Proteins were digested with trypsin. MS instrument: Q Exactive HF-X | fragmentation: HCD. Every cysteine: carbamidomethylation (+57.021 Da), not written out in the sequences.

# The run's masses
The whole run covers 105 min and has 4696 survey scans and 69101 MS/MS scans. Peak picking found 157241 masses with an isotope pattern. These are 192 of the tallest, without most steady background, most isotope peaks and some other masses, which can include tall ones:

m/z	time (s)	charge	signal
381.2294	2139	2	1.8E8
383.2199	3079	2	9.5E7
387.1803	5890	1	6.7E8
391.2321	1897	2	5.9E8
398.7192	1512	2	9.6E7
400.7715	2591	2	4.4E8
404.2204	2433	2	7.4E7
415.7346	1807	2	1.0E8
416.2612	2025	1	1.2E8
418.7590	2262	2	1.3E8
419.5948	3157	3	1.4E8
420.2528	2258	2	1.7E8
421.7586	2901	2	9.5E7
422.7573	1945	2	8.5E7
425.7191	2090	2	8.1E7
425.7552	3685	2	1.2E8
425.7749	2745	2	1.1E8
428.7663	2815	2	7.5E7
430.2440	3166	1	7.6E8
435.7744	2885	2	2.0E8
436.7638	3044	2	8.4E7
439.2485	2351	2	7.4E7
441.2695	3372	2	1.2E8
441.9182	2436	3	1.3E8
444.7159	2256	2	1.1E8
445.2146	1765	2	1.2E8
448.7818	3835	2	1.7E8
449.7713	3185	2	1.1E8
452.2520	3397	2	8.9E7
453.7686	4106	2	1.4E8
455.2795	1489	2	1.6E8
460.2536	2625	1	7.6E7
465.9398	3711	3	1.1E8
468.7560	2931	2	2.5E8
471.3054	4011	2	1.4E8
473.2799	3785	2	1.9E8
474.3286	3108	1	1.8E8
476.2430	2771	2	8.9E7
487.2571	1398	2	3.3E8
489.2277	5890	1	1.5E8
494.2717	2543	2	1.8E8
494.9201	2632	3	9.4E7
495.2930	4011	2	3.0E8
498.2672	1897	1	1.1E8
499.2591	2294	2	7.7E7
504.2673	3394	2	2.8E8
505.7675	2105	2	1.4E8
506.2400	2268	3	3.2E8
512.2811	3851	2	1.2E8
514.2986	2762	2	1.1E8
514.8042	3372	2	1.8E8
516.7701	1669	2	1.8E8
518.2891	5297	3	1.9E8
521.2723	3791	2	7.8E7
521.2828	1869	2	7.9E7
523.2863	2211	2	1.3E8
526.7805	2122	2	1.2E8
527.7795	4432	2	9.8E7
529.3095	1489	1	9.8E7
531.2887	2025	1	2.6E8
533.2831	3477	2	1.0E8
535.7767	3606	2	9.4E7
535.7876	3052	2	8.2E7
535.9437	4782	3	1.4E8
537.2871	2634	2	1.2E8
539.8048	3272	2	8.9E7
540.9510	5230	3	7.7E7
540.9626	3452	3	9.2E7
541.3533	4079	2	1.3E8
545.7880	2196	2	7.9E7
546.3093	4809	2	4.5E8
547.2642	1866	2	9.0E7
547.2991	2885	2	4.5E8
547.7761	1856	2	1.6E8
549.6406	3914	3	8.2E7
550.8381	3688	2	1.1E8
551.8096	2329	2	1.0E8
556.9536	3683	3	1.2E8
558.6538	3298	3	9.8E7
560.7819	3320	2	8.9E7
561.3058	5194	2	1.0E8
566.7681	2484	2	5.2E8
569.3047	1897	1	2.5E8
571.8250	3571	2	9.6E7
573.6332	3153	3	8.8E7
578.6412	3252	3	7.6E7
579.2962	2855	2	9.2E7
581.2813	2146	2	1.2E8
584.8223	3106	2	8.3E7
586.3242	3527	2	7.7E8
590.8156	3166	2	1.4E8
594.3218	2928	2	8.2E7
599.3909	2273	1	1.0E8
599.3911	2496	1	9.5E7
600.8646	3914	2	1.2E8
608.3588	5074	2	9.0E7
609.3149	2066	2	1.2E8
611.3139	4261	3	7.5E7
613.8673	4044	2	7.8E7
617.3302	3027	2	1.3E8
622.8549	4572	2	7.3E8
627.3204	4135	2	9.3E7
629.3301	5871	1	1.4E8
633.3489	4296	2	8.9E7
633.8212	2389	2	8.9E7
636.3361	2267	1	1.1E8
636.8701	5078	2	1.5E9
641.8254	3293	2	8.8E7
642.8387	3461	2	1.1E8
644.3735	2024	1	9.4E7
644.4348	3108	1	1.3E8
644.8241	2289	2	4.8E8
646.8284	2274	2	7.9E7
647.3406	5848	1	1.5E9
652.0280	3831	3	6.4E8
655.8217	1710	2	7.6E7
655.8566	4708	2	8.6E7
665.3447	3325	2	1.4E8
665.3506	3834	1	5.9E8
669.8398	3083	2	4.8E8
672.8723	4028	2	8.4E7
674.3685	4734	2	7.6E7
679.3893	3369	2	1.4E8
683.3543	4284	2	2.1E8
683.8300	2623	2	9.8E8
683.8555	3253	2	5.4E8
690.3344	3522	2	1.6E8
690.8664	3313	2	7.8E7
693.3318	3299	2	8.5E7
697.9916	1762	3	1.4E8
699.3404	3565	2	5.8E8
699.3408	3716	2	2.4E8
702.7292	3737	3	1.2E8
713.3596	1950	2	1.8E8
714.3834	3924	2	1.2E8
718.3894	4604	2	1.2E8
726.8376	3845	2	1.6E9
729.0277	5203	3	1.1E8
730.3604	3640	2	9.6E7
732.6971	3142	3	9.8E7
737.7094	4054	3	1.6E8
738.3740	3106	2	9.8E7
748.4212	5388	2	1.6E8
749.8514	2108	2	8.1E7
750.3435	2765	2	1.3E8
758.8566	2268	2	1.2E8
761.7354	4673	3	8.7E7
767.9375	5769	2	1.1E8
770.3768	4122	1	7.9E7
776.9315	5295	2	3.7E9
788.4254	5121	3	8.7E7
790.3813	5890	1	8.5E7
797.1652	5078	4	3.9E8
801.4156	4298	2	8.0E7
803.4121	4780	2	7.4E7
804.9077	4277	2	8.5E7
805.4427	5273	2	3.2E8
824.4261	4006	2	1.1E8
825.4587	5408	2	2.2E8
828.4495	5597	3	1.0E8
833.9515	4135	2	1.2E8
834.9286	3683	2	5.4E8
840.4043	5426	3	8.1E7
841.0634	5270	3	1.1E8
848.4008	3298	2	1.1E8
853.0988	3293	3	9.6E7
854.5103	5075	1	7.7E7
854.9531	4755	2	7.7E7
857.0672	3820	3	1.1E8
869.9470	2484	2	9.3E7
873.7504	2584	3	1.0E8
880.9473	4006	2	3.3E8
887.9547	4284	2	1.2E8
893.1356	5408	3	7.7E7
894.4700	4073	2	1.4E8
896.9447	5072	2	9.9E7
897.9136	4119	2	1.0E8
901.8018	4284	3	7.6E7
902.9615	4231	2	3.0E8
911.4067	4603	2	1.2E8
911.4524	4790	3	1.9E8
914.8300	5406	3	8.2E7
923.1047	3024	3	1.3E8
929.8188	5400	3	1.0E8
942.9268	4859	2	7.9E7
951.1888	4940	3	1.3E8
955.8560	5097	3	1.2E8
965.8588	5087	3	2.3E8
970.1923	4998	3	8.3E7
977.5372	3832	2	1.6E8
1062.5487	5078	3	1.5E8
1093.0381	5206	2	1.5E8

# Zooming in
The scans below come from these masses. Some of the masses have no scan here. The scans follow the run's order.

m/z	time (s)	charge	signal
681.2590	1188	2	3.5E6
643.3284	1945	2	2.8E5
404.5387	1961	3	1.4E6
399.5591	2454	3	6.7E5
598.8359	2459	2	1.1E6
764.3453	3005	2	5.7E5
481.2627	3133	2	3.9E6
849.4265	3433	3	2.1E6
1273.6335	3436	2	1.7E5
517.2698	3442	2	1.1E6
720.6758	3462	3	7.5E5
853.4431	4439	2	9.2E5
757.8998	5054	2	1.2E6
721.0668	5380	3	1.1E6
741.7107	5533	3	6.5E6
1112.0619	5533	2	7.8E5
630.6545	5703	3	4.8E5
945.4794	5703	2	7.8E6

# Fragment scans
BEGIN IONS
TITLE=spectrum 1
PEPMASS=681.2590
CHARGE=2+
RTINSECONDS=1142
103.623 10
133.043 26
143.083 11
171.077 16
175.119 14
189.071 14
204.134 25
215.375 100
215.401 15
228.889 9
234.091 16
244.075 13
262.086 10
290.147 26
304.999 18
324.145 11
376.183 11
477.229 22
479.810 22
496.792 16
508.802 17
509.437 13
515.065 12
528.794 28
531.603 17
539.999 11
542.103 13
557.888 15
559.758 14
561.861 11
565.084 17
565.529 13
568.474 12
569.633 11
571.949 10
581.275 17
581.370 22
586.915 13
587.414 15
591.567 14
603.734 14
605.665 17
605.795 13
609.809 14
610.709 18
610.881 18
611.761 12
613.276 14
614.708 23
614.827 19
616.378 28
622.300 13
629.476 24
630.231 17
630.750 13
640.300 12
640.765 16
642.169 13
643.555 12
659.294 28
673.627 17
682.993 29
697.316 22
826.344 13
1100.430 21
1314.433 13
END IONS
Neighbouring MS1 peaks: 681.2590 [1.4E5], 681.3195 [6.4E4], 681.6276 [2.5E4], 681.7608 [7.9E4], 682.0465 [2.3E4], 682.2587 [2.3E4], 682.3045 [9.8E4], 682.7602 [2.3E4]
Best match: CTCNEGYTGDGK - 0.99
Assigned peaks: a1 (133.04), y2 (204.13), a2 (234.09), b2-H2O (244.08), b2 (262.09), y4 (376.18), y5 (477.23), y6 (640.30), y7 (697.32), y10 (1100.43)

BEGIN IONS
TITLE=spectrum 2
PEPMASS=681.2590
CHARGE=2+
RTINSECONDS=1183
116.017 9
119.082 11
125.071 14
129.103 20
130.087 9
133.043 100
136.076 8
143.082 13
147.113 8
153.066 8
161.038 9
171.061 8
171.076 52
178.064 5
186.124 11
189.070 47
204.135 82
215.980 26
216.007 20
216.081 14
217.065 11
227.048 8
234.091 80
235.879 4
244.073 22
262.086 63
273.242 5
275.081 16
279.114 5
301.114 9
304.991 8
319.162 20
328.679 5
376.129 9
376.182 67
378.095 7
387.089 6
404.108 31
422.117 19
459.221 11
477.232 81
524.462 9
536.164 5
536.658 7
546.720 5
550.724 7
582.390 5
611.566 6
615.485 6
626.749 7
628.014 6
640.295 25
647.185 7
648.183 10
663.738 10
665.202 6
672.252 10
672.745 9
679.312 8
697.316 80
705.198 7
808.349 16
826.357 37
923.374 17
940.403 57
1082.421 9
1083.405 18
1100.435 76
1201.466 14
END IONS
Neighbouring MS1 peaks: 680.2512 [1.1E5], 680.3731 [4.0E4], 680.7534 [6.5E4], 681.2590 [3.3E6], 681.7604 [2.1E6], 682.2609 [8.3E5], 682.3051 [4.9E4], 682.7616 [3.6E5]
Same precursor as scan 1. Shared peaks include that scan's b2, y2, y4, y5, y6, y7 and y10.
Best match: CTCNEGYTGDGK - 0.99
Assigned peaks: y1-H2O (129.10), y1-NH3 (130.09), a1 (133.04), immonium Y (136.08), y1 (147.11), y2-H2O (186.12), y2 (204.14), a2 (234.09), b2-H2O (244.07), b2 (262.09), int CN (275.08), int NEG (301.11), y3 (319.16), int TCN (376.13), y4 (376.18), b3-H2O (404.11), b3 (422.12), y5-H2O (459.22), y5 (477.23), b4 (536.16), y10++ (550.72), y6 (640.30), b5-H2O (647.19), b5-NH3 (648.18), b5 (665.20), precursor-H2O++ (672.25), precursor-NH3++ (672.75), y7-H2O (679.31), y7 (697.32), b6-NH3 (705.20), y8-H2O (808.35), y8 (826.36), y9-NH3 (923.37), y9 (940.40), y10-H2O (1082.42), y10-NH3 (1083.41), y10 (1100.44)

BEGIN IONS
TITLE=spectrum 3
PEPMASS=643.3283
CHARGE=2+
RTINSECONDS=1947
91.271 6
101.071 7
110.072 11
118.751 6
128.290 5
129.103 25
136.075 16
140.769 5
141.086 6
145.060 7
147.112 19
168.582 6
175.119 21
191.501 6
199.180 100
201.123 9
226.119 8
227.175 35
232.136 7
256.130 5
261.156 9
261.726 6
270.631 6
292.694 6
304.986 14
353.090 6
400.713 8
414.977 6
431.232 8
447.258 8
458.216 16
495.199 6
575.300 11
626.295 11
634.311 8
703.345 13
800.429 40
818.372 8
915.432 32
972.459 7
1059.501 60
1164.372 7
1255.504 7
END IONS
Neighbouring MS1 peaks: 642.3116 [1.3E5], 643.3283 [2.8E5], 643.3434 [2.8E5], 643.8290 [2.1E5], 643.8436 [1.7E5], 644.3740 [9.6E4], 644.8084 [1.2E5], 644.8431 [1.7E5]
Best match: ILGSPDQSGQAGR - 0.99
Assigned peaks: immonium Q (101.07), int GS (145.06), y1 (175.12), a2 (199.18), b2 (227.18), y2 (232.14), y4 (431.23), y9++ (458.22), y6 (575.30), precursor-H2O++ (634.31), y7 (703.35), y8 (818.37), y9 (915.43), y11 (1059.50)

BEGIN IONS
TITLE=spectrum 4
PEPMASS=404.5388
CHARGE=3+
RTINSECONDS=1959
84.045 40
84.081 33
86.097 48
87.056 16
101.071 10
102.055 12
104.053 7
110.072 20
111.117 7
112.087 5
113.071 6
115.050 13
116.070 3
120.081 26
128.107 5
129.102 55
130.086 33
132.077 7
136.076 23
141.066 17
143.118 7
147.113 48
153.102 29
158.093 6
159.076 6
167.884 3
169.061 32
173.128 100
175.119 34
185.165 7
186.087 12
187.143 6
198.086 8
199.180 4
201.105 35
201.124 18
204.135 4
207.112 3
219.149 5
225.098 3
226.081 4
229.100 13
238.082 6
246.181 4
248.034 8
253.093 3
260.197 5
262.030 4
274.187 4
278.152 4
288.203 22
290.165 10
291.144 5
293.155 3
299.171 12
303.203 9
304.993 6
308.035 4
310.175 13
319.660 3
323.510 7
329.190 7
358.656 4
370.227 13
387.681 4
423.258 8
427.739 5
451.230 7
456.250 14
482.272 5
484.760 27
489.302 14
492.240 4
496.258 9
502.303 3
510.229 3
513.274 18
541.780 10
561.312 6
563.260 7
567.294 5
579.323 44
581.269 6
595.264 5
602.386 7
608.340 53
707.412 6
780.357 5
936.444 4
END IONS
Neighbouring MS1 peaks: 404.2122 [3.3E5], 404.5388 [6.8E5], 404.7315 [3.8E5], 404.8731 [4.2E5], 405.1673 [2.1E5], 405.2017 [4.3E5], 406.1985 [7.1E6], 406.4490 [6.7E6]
Best match: EGGGGDHISVGVK - 0.50; EGGGGDHLSVGVK - 0.50
Assigned peaks for the leading candidate: immonium E-H2O (84.05), immonium K-NH3 (84.08), immonium L/I (86.10), a1 (102.06), immonium H (110.07), y1-H2O (129.10), y1-NH3 (130.09), y1 (147.11), a2 (159.08), b2-H2O (169.06), b3-H2O (226.08), y2 (246.18), y3 (303.20), y10+++ (323.51), y7++ (370.23), y8++ (427.74), y9++ (456.25), y10++ (484.76), y5 (489.30), y11++ (513.27), y12++ (541.78), y6 (602.39)

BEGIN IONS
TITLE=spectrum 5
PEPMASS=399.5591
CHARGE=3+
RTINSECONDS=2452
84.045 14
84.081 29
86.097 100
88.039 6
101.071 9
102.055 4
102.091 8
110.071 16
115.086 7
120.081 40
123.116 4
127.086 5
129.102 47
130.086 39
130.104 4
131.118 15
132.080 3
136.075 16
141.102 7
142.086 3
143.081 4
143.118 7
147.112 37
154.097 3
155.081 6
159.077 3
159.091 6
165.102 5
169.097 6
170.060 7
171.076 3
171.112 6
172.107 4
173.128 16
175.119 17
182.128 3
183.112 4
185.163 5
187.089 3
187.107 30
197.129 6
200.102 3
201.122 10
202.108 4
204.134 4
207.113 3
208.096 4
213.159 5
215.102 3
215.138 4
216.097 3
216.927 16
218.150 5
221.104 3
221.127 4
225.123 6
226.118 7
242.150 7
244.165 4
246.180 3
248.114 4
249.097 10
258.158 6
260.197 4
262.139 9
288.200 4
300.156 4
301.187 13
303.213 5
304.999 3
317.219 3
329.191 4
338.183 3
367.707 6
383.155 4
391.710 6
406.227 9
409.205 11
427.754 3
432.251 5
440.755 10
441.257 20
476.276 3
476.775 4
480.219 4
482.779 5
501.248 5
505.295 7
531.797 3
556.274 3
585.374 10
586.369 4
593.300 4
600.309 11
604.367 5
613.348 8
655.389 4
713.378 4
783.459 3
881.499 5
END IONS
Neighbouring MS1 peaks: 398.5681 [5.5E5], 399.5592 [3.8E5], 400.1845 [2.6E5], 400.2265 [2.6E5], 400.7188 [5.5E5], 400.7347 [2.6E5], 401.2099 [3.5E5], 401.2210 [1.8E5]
Best match: DVQHIVVSTAK - 0.99
Assigned peaks: immonium Q-NH3 (84.05), immonium K-NH3 (84.08), immonium L/I (86.10), a1 (88.04), immonium Q (101.07), immonium H (110.07), y1-H2O (129.10), y1-NH3 (130.09), y1-H2O isotope (130.10), y1 (147.11), a2 (187.11), y2-NH3 (201.12), b2 (215.10), y2 (218.15), y3-H2O (301.19), b6-NH3++ (338.18), y4 (406.23), y8++ (427.75), b4 (480.22), y9-H2O++ (482.78), y5 (505.30), b5 (593.30), y6 (604.37)

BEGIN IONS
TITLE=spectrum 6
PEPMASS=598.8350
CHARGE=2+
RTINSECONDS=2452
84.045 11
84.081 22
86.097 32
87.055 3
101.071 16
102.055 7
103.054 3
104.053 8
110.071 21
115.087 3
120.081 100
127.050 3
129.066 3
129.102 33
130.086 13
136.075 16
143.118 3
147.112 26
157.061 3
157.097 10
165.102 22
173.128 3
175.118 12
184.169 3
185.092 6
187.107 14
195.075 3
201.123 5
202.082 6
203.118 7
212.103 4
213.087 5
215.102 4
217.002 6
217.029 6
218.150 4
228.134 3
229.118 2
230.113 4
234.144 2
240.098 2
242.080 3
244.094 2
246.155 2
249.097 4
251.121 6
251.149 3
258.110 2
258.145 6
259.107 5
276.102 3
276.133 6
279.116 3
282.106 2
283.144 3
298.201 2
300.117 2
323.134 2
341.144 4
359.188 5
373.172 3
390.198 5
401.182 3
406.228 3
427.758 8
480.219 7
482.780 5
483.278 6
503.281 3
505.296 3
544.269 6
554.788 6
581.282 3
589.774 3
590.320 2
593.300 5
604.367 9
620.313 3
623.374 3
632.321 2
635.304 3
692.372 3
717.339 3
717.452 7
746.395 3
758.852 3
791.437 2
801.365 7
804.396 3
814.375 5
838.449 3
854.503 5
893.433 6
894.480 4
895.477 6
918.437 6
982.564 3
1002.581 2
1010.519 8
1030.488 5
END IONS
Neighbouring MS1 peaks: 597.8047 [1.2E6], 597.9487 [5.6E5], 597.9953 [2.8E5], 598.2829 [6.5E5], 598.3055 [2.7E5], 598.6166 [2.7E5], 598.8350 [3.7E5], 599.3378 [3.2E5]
Same neutral mass as scan 5, in a different charge state and at about the same time. Shared peaks include that scan's b4, b5, y1, y2, y4, y5, y6 and y8++.
Best match: DVQHIVVSTAK - 0.99
Assigned peaks: immonium Q-NH3 (84.05), immonium K-NH3 (84.08), immonium L/I (86.10), immonium Q (101.07), immonium H (110.07), y1-H2O (129.10), y1-NH3 (130.09), y1 (147.11), a2 (187.11), y2-NH3 (201.12), b2 (215.10), y2 (218.15), y4 (406.23), y8++ (427.76), b4 (480.22), y9-H2O++ (482.78), y9-NH3++ (483.28), y5 (505.30), precursor-NH3++ (590.32), b5 (593.30), y6 (604.37), b6 (692.37), y7 (717.45), b7 (791.44), y8 (854.50), y9 (982.56)

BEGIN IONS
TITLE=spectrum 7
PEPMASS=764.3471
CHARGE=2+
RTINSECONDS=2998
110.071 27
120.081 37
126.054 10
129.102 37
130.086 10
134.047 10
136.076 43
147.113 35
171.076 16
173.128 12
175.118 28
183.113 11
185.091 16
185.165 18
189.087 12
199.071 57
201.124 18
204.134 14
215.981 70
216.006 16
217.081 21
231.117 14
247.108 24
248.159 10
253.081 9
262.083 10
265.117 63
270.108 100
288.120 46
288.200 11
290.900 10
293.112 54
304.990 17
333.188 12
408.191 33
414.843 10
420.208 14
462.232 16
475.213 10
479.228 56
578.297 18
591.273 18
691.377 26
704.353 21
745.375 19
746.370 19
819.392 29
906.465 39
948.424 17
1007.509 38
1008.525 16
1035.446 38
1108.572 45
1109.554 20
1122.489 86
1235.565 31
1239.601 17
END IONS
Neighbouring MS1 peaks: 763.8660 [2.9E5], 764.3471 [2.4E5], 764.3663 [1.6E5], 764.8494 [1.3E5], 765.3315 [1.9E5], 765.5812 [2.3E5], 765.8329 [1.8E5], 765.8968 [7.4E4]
Best match: EYLSSEDIEEASR - 0.99
Assigned peaks: immonium Y (136.08), y1 (175.12), a2 (265.12), int EAS-H2O (270.11), int EAS (288.12), b2 (293.11), y3 (333.19), y4 (462.23), b4-H2O (475.21), y5 (591.27), y6 (704.35), y7 (819.39), y8 (948.42), y9 (1035.45), y10 (1122.49), y11 (1235.57)

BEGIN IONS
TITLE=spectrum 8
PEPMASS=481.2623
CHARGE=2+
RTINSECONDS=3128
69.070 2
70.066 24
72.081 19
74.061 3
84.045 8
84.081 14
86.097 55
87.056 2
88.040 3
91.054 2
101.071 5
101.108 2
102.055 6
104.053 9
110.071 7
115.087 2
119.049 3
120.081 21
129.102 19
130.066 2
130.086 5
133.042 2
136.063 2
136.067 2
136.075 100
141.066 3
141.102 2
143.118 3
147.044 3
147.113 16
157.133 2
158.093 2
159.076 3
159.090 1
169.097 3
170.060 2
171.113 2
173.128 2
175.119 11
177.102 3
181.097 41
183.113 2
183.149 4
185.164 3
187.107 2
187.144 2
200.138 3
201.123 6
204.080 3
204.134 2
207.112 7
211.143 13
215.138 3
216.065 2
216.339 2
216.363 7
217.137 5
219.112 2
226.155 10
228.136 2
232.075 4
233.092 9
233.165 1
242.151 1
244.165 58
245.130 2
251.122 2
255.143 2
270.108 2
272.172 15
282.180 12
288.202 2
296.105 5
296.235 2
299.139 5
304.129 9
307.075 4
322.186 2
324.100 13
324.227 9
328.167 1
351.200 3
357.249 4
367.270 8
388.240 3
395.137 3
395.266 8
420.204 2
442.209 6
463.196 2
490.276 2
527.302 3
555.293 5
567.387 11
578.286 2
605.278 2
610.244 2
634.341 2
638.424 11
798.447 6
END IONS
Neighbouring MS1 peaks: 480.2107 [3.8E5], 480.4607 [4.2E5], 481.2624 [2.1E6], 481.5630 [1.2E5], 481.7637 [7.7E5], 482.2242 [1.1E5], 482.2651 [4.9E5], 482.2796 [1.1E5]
Best match: YCAPLIPK - 0.99
Assigned peaks: immonium P (70.07), immonium K-NH3 (84.08), immonium L/I (86.10), immonium K (101.11), y1-H2O (129.10), y1-NH3 (130.09), immonium C(cam) (133.04), immonium Y (136.08), int AP-CO (141.10), y1 (147.11), int AP (169.10), int PL-CO (183.15), int CA-CO (204.08), int PL (211.14), y2-H2O (226.16), int CA (232.08), y2 (244.17), int APL (282.18), a2 (296.11), b2 (324.10), int PLI (324.23), y3 (357.25), b3 (395.14), int APLI (395.27), int CAPL (442.21), y5 (567.39), b5 (605.28), y6 (638.42), y7 (798.45)

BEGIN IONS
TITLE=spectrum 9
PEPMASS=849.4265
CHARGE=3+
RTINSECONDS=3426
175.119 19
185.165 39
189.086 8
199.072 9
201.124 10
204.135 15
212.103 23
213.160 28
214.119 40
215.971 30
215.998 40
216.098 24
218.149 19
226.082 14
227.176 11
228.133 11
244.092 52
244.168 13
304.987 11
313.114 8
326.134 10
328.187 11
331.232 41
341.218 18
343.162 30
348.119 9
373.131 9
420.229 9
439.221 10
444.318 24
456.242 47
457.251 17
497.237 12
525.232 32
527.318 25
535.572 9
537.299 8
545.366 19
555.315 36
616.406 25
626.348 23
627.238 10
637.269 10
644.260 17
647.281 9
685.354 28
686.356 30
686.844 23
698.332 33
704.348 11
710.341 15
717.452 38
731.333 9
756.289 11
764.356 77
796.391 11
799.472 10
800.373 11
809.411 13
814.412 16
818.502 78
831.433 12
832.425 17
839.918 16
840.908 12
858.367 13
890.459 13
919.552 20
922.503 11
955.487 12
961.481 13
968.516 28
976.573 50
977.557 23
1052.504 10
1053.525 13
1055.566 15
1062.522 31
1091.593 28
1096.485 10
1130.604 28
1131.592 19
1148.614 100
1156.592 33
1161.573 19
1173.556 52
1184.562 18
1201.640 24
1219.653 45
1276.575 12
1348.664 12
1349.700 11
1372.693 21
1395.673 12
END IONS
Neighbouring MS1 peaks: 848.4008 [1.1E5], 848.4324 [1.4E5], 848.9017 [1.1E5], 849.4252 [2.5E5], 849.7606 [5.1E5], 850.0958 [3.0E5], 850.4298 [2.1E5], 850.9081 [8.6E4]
Best match: LVQDVANNTNEEAGDGTTTATILAK - 0.99
Assigned peaks: a2 (185.17), y2-NH3 (201.12), b2 (213.16), y2 (218.15), int AGD (244.09), y3 (331.23), b3 (341.22), int VQD (343.16), b4-NH3 (439.22), y4 (444.32), b4 (456.24), a5 (527.32), b5-H2O (537.30), y5 (545.37), b5 (555.32), y6 (616.41), b6 (626.35), y7 (717.45), y16++ (796.39), y8 (818.50), y9 (919.55), b9 (955.49), y10 (976.57), b10-NH3 (1052.50), y11 (1091.59), y12-H2O (1130.60), y12-NH3 (1131.59), y12 (1148.61), y13-H2O (1201.64), y13 (1219.65)

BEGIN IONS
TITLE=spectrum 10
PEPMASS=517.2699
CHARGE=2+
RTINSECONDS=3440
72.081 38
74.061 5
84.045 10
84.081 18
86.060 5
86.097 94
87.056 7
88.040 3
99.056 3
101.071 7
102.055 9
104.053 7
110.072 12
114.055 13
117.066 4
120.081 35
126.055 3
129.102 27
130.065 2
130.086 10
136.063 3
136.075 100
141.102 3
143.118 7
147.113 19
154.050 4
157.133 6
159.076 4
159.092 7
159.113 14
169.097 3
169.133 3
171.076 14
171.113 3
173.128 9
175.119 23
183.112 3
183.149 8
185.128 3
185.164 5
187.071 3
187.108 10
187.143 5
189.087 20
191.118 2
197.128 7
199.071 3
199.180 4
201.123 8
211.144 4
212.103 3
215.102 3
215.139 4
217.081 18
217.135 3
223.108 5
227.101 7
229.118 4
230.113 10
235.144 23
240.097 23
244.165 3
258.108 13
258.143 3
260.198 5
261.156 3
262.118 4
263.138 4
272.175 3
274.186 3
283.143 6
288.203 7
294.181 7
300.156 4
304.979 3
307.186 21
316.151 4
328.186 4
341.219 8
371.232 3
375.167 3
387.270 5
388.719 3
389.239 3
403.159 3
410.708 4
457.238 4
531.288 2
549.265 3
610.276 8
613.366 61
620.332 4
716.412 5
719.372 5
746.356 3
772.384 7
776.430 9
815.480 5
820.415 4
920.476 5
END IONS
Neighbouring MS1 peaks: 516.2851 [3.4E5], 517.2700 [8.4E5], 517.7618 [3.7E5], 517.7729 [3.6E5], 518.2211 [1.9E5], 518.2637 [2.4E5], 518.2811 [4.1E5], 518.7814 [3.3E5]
Best match: [+42.0106]-AGSYPEIVR - 0.99
Assigned peaks: immonium V (72.08), immonium E-H2O (84.05), a1 (86.06), immonium L/I (86.10), immonium E (102.06), b1 (114.06), immonium Y (136.08), b2 (171.08), y1 (175.12), int PE (227.10), a3 (230.11), b3-H2O (240.10), b3 (258.11), y2 (274.19), y5++ (307.19), y3 (387.27), y6++ (388.72), b4-H2O (403.16), y5 (613.37), y6 (776.43), y8 (920.48)

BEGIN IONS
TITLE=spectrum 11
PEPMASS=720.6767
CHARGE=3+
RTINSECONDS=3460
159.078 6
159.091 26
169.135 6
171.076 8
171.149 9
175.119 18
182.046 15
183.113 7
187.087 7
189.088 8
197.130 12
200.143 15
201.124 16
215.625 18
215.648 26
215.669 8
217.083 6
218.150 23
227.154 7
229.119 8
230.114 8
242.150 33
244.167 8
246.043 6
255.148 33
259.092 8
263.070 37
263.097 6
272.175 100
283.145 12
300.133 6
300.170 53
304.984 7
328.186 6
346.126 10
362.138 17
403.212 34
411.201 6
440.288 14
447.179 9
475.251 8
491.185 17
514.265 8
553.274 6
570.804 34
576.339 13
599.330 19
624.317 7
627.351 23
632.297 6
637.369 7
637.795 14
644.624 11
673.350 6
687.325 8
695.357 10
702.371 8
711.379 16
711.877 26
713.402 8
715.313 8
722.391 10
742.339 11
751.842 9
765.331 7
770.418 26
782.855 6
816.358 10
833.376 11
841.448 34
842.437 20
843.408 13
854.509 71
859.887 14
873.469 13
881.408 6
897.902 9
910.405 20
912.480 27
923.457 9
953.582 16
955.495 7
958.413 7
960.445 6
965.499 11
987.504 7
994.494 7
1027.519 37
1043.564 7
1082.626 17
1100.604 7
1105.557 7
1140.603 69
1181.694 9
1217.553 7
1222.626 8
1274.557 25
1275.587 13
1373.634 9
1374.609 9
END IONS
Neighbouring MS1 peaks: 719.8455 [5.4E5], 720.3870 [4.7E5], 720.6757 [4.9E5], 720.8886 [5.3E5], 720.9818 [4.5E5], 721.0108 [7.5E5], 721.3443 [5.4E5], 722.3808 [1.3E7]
Best match: AAVVTSEEVGDDFEHVEAQK - 0.85; something unlisted - 0.15
Assigned peaks: b3 (242.15), y4 (475.25), y11++ (637.80), y12++ (687.33), y6 (711.38), y13++ (751.84), y14++ (816.36), y15++ (859.89), y16++ (910.41), y8 (987.50), y10 (1217.55), y11 (1274.56), y12 (1373.63)

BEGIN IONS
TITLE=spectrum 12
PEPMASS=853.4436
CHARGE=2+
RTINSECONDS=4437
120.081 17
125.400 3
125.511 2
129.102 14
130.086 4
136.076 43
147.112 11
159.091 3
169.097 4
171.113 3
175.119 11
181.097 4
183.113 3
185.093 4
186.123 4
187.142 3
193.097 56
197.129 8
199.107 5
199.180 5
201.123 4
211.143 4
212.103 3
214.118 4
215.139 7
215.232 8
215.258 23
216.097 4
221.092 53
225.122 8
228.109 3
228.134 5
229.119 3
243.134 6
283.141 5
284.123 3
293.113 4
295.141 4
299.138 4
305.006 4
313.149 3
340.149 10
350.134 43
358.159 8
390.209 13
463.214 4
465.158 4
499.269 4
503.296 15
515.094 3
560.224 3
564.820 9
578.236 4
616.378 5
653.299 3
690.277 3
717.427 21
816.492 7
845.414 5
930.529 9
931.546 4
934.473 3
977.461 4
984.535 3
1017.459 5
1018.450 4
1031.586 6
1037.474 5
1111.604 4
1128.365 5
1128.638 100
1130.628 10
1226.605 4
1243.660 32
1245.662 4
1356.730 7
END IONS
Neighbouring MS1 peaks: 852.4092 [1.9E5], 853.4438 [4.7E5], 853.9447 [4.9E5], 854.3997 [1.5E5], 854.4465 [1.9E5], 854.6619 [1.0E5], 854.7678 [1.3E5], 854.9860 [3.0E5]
Best match: GYELDPTNVTLLTNR - 0.99
Assigned peaks: immonium Y (136.08), int PT-CO (171.11), y1 (175.12), int PT-H2O (181.10), int VT-H2O (183.11), int NV-CO (186.12), int TL-CO (187.14), a2 (193.10), int TL-H2O (197.13), int PT (199.11), int VT (201.12), int NV (214.12), int TL (215.14), int TN (216.10), b2 (221.09), int EL-H2O (225.12), int LD (229.12), int EL (243.13), int YE (293.11), int PTN-H2O (295.14), int PTN (313.15), int ELD-H2O (340.15), b3 (350.13), int ELD (358.16), y3 (390.21), b4 (463.21), y4 (503.30), y10++ (564.82), b5 (578.24), y5 (616.38), y6 (717.43), y7 (816.49), y8 (930.53), y9 (1031.59), y10-NH3 (1111.60), y10 (1128.64), y11 (1243.66), y12 (1356.73)

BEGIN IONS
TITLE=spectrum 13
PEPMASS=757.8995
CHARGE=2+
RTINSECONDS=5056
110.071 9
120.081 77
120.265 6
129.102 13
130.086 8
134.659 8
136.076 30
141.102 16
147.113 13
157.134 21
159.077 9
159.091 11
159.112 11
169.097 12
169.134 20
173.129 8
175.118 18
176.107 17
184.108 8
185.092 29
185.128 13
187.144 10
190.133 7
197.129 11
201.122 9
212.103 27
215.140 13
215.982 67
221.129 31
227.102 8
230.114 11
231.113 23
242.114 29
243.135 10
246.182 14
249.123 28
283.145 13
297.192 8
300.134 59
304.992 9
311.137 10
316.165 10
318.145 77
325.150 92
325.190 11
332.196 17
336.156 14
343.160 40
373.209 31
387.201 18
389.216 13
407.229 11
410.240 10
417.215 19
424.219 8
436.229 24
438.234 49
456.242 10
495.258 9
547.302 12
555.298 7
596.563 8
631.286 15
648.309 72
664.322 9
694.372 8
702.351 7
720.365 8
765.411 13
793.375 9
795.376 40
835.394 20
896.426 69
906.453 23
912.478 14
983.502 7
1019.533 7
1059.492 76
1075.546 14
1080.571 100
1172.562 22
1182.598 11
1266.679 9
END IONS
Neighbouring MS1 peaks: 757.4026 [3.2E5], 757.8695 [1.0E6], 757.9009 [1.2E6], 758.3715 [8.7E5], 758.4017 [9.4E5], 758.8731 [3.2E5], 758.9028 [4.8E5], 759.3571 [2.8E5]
Best match: FTSVPAFAYAVDVK - 0.99
Assigned peaks: immonium F (120.08), y1-H2O (129.10), y1-NH3 (130.09), immonium Y (136.08), y1 (147.11), a2 (221.13), b2-H2O (231.11), y2 (246.18), b2 (249.12), int PAF (316.17), b3-H2O (318.15), b3 (336.16), int PAFA (387.20), b4-H2O (417.22), y6 (694.37), y7 (765.41), y8 (912.48), y9 (983.50), y10 (1080.57), y12 (1266.68)

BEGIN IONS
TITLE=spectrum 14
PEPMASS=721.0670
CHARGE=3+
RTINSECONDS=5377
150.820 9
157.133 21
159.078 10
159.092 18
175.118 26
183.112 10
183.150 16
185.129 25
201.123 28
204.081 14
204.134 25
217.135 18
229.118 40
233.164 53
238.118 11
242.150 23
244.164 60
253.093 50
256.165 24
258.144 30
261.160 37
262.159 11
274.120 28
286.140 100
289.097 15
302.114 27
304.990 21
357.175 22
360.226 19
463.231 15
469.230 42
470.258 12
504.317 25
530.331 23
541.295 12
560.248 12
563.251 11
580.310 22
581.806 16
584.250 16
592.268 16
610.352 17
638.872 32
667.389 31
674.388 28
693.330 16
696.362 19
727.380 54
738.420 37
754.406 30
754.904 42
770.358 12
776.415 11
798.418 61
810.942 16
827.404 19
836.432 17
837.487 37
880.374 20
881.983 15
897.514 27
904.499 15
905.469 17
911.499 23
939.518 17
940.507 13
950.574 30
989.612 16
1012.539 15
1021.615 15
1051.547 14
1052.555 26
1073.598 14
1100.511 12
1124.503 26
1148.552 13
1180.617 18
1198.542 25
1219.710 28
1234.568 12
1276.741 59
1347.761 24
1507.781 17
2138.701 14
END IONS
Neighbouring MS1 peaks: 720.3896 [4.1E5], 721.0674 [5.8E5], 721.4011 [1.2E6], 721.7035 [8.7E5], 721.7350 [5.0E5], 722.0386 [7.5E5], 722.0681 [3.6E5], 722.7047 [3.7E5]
Best match: DGIIAAICAGPTALVAHGIGVGK - 0.98
Assigned peaks: y2 (204.13), int IAA (256.17), a3 (258.14), b3 (286.14), int CAG (289.10), y4 (360.23), b5 (470.26), y6 (530.33), b6 (541.30), y13++ (610.35), y14++ (638.87), y7 (667.39), y15++ (674.39), y8 (738.42), y16++ (754.41), y16++ isotope (754.90), y17++ (810.94), y9 (837.49), y19++ (881.98), y10 (950.57), y11 (1021.62), y13 (1219.71), y14 (1276.74), y15 (1347.76), y16 (1507.78)

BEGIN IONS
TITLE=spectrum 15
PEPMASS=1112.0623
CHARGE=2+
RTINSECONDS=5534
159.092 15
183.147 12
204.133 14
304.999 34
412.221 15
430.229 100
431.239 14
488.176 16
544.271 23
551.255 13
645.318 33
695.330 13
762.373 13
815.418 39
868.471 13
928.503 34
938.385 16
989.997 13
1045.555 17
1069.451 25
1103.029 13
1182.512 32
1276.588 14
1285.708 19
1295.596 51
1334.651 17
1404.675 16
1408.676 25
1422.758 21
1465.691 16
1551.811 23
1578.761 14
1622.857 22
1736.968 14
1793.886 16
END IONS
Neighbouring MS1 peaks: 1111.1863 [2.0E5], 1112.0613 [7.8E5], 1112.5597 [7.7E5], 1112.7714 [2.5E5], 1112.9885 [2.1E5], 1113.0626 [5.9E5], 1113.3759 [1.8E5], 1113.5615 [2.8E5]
Best match: DEGWLAEHMLILGITNPEGK - 0.99
Assigned peaks: immonium W (159.09), y2 (204.13), y4-H2O (412.22), y4 (430.23), b4 (488.18), y5 (544.27), y6 (645.32), y8 (815.42), y16++ (868.47), y9 (928.50), b8 (938.39), y19-H2O++ (1045.56), b9 (1069.45), precursor-H2O++ (1103.03), b10 (1182.51), y12 (1285.71), b11 (1295.60), b12 (1408.68), y13 (1422.76), b13 (1465.69), y14 (1551.81), b14 (1578.76), y15 (1622.86), b16 (1793.89)

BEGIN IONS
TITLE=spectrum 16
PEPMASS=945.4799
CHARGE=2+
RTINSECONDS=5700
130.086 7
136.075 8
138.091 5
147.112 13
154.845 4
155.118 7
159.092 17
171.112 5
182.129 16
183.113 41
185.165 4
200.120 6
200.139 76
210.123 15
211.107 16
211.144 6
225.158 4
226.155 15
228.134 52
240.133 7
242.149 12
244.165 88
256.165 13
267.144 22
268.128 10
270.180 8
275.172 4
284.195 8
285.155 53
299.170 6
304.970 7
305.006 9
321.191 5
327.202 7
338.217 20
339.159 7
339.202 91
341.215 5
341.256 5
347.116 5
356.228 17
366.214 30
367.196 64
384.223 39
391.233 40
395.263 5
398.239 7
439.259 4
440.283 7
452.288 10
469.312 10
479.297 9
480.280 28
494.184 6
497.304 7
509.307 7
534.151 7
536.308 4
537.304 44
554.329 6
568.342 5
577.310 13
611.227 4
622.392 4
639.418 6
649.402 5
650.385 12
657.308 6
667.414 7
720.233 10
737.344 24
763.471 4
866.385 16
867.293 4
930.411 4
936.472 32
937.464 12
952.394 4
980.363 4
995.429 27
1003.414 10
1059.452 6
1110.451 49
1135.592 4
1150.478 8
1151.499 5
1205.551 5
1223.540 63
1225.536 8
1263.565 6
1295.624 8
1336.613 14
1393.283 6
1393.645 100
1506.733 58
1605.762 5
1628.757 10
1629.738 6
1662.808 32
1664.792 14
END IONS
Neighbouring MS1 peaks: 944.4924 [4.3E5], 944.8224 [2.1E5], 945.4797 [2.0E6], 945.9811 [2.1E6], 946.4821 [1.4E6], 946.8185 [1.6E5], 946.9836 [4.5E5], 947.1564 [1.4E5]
Best match: QVGVLGLLDEECWFPK - 0.99
Assigned peaks: y1-NH3 (130.09), y1 (147.11), immonium W (159.09), int LG (171.11), a2 (200.14), b2-H2O (210.12), b2-NH3 (211.11), y2-H2O (226.16), b2 (228.13), y2 (244.17), int VGV (256.17), b3-H2O (267.14), b3-NH3 (268.13), int GVL (270.18), int LGL (284.20), b3 (285.16), int GVLG (327.20), int CW (347.12), a4 (356.23), b4-H2O (366.21), b4-NH3 (367.20), b4 (384.22), y3 (391.23), a5 (469.31), b5-H2O (479.30), b5-NH3 (480.28), int CWF (494.18), b5 (497.30), int DEEC (534.15), b6-NH3 (537.30), b6 (554.33), y4 (577.31), a7 (639.42), b7-H2O (649.40), b7-NH3 (650.39), b7 (667.41), y5 (737.34), b8-NH3 (763.47), y6 (866.39), precursor-H2O++ (936.47), y7 (995.43), y8 (1110.45), b11-H2O (1135.59), y9 (1223.54), b12-H2O (1295.62), y10 (1336.61), y11 (1393.65), y12 (1506.73), b14-H2O (1628.76), y14 (1662.81)

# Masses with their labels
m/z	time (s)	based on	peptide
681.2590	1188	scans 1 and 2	CTCNEGYTGDGK
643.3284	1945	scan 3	ILGSPDQSGQAGR
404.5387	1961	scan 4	EGGGGDHISVGVK (I or L uncertain)
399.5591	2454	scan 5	DVQHIVVSTAK
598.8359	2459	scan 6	DVQHIVVSTAK
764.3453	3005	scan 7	EYLSSEDIEEASR
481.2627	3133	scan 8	YCAPLIPK
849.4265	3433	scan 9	LVQDVANNTNEEAGDGTTTATILAK
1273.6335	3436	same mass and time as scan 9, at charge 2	LVQDVANNTNEEAGDGTTTATILAK
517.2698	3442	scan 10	[+42.0106]-AGSYPEIVR
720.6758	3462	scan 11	AAVVTSEEVGDDFEHVEAQK
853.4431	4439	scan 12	GYELDPTNVTLLTNR
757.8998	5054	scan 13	FTSVPAFAYAVDVK
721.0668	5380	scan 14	DGIIAAICAGPTALVAHGIGVGK
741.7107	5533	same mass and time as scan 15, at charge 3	DEGWLAEHMLILGITNPEGK
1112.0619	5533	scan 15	DEGWLAEHMLILGITNPEGK
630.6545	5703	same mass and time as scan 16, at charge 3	QVGVLGLLDEECWFPK
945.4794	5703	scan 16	QVGVLGLLDEECWFPK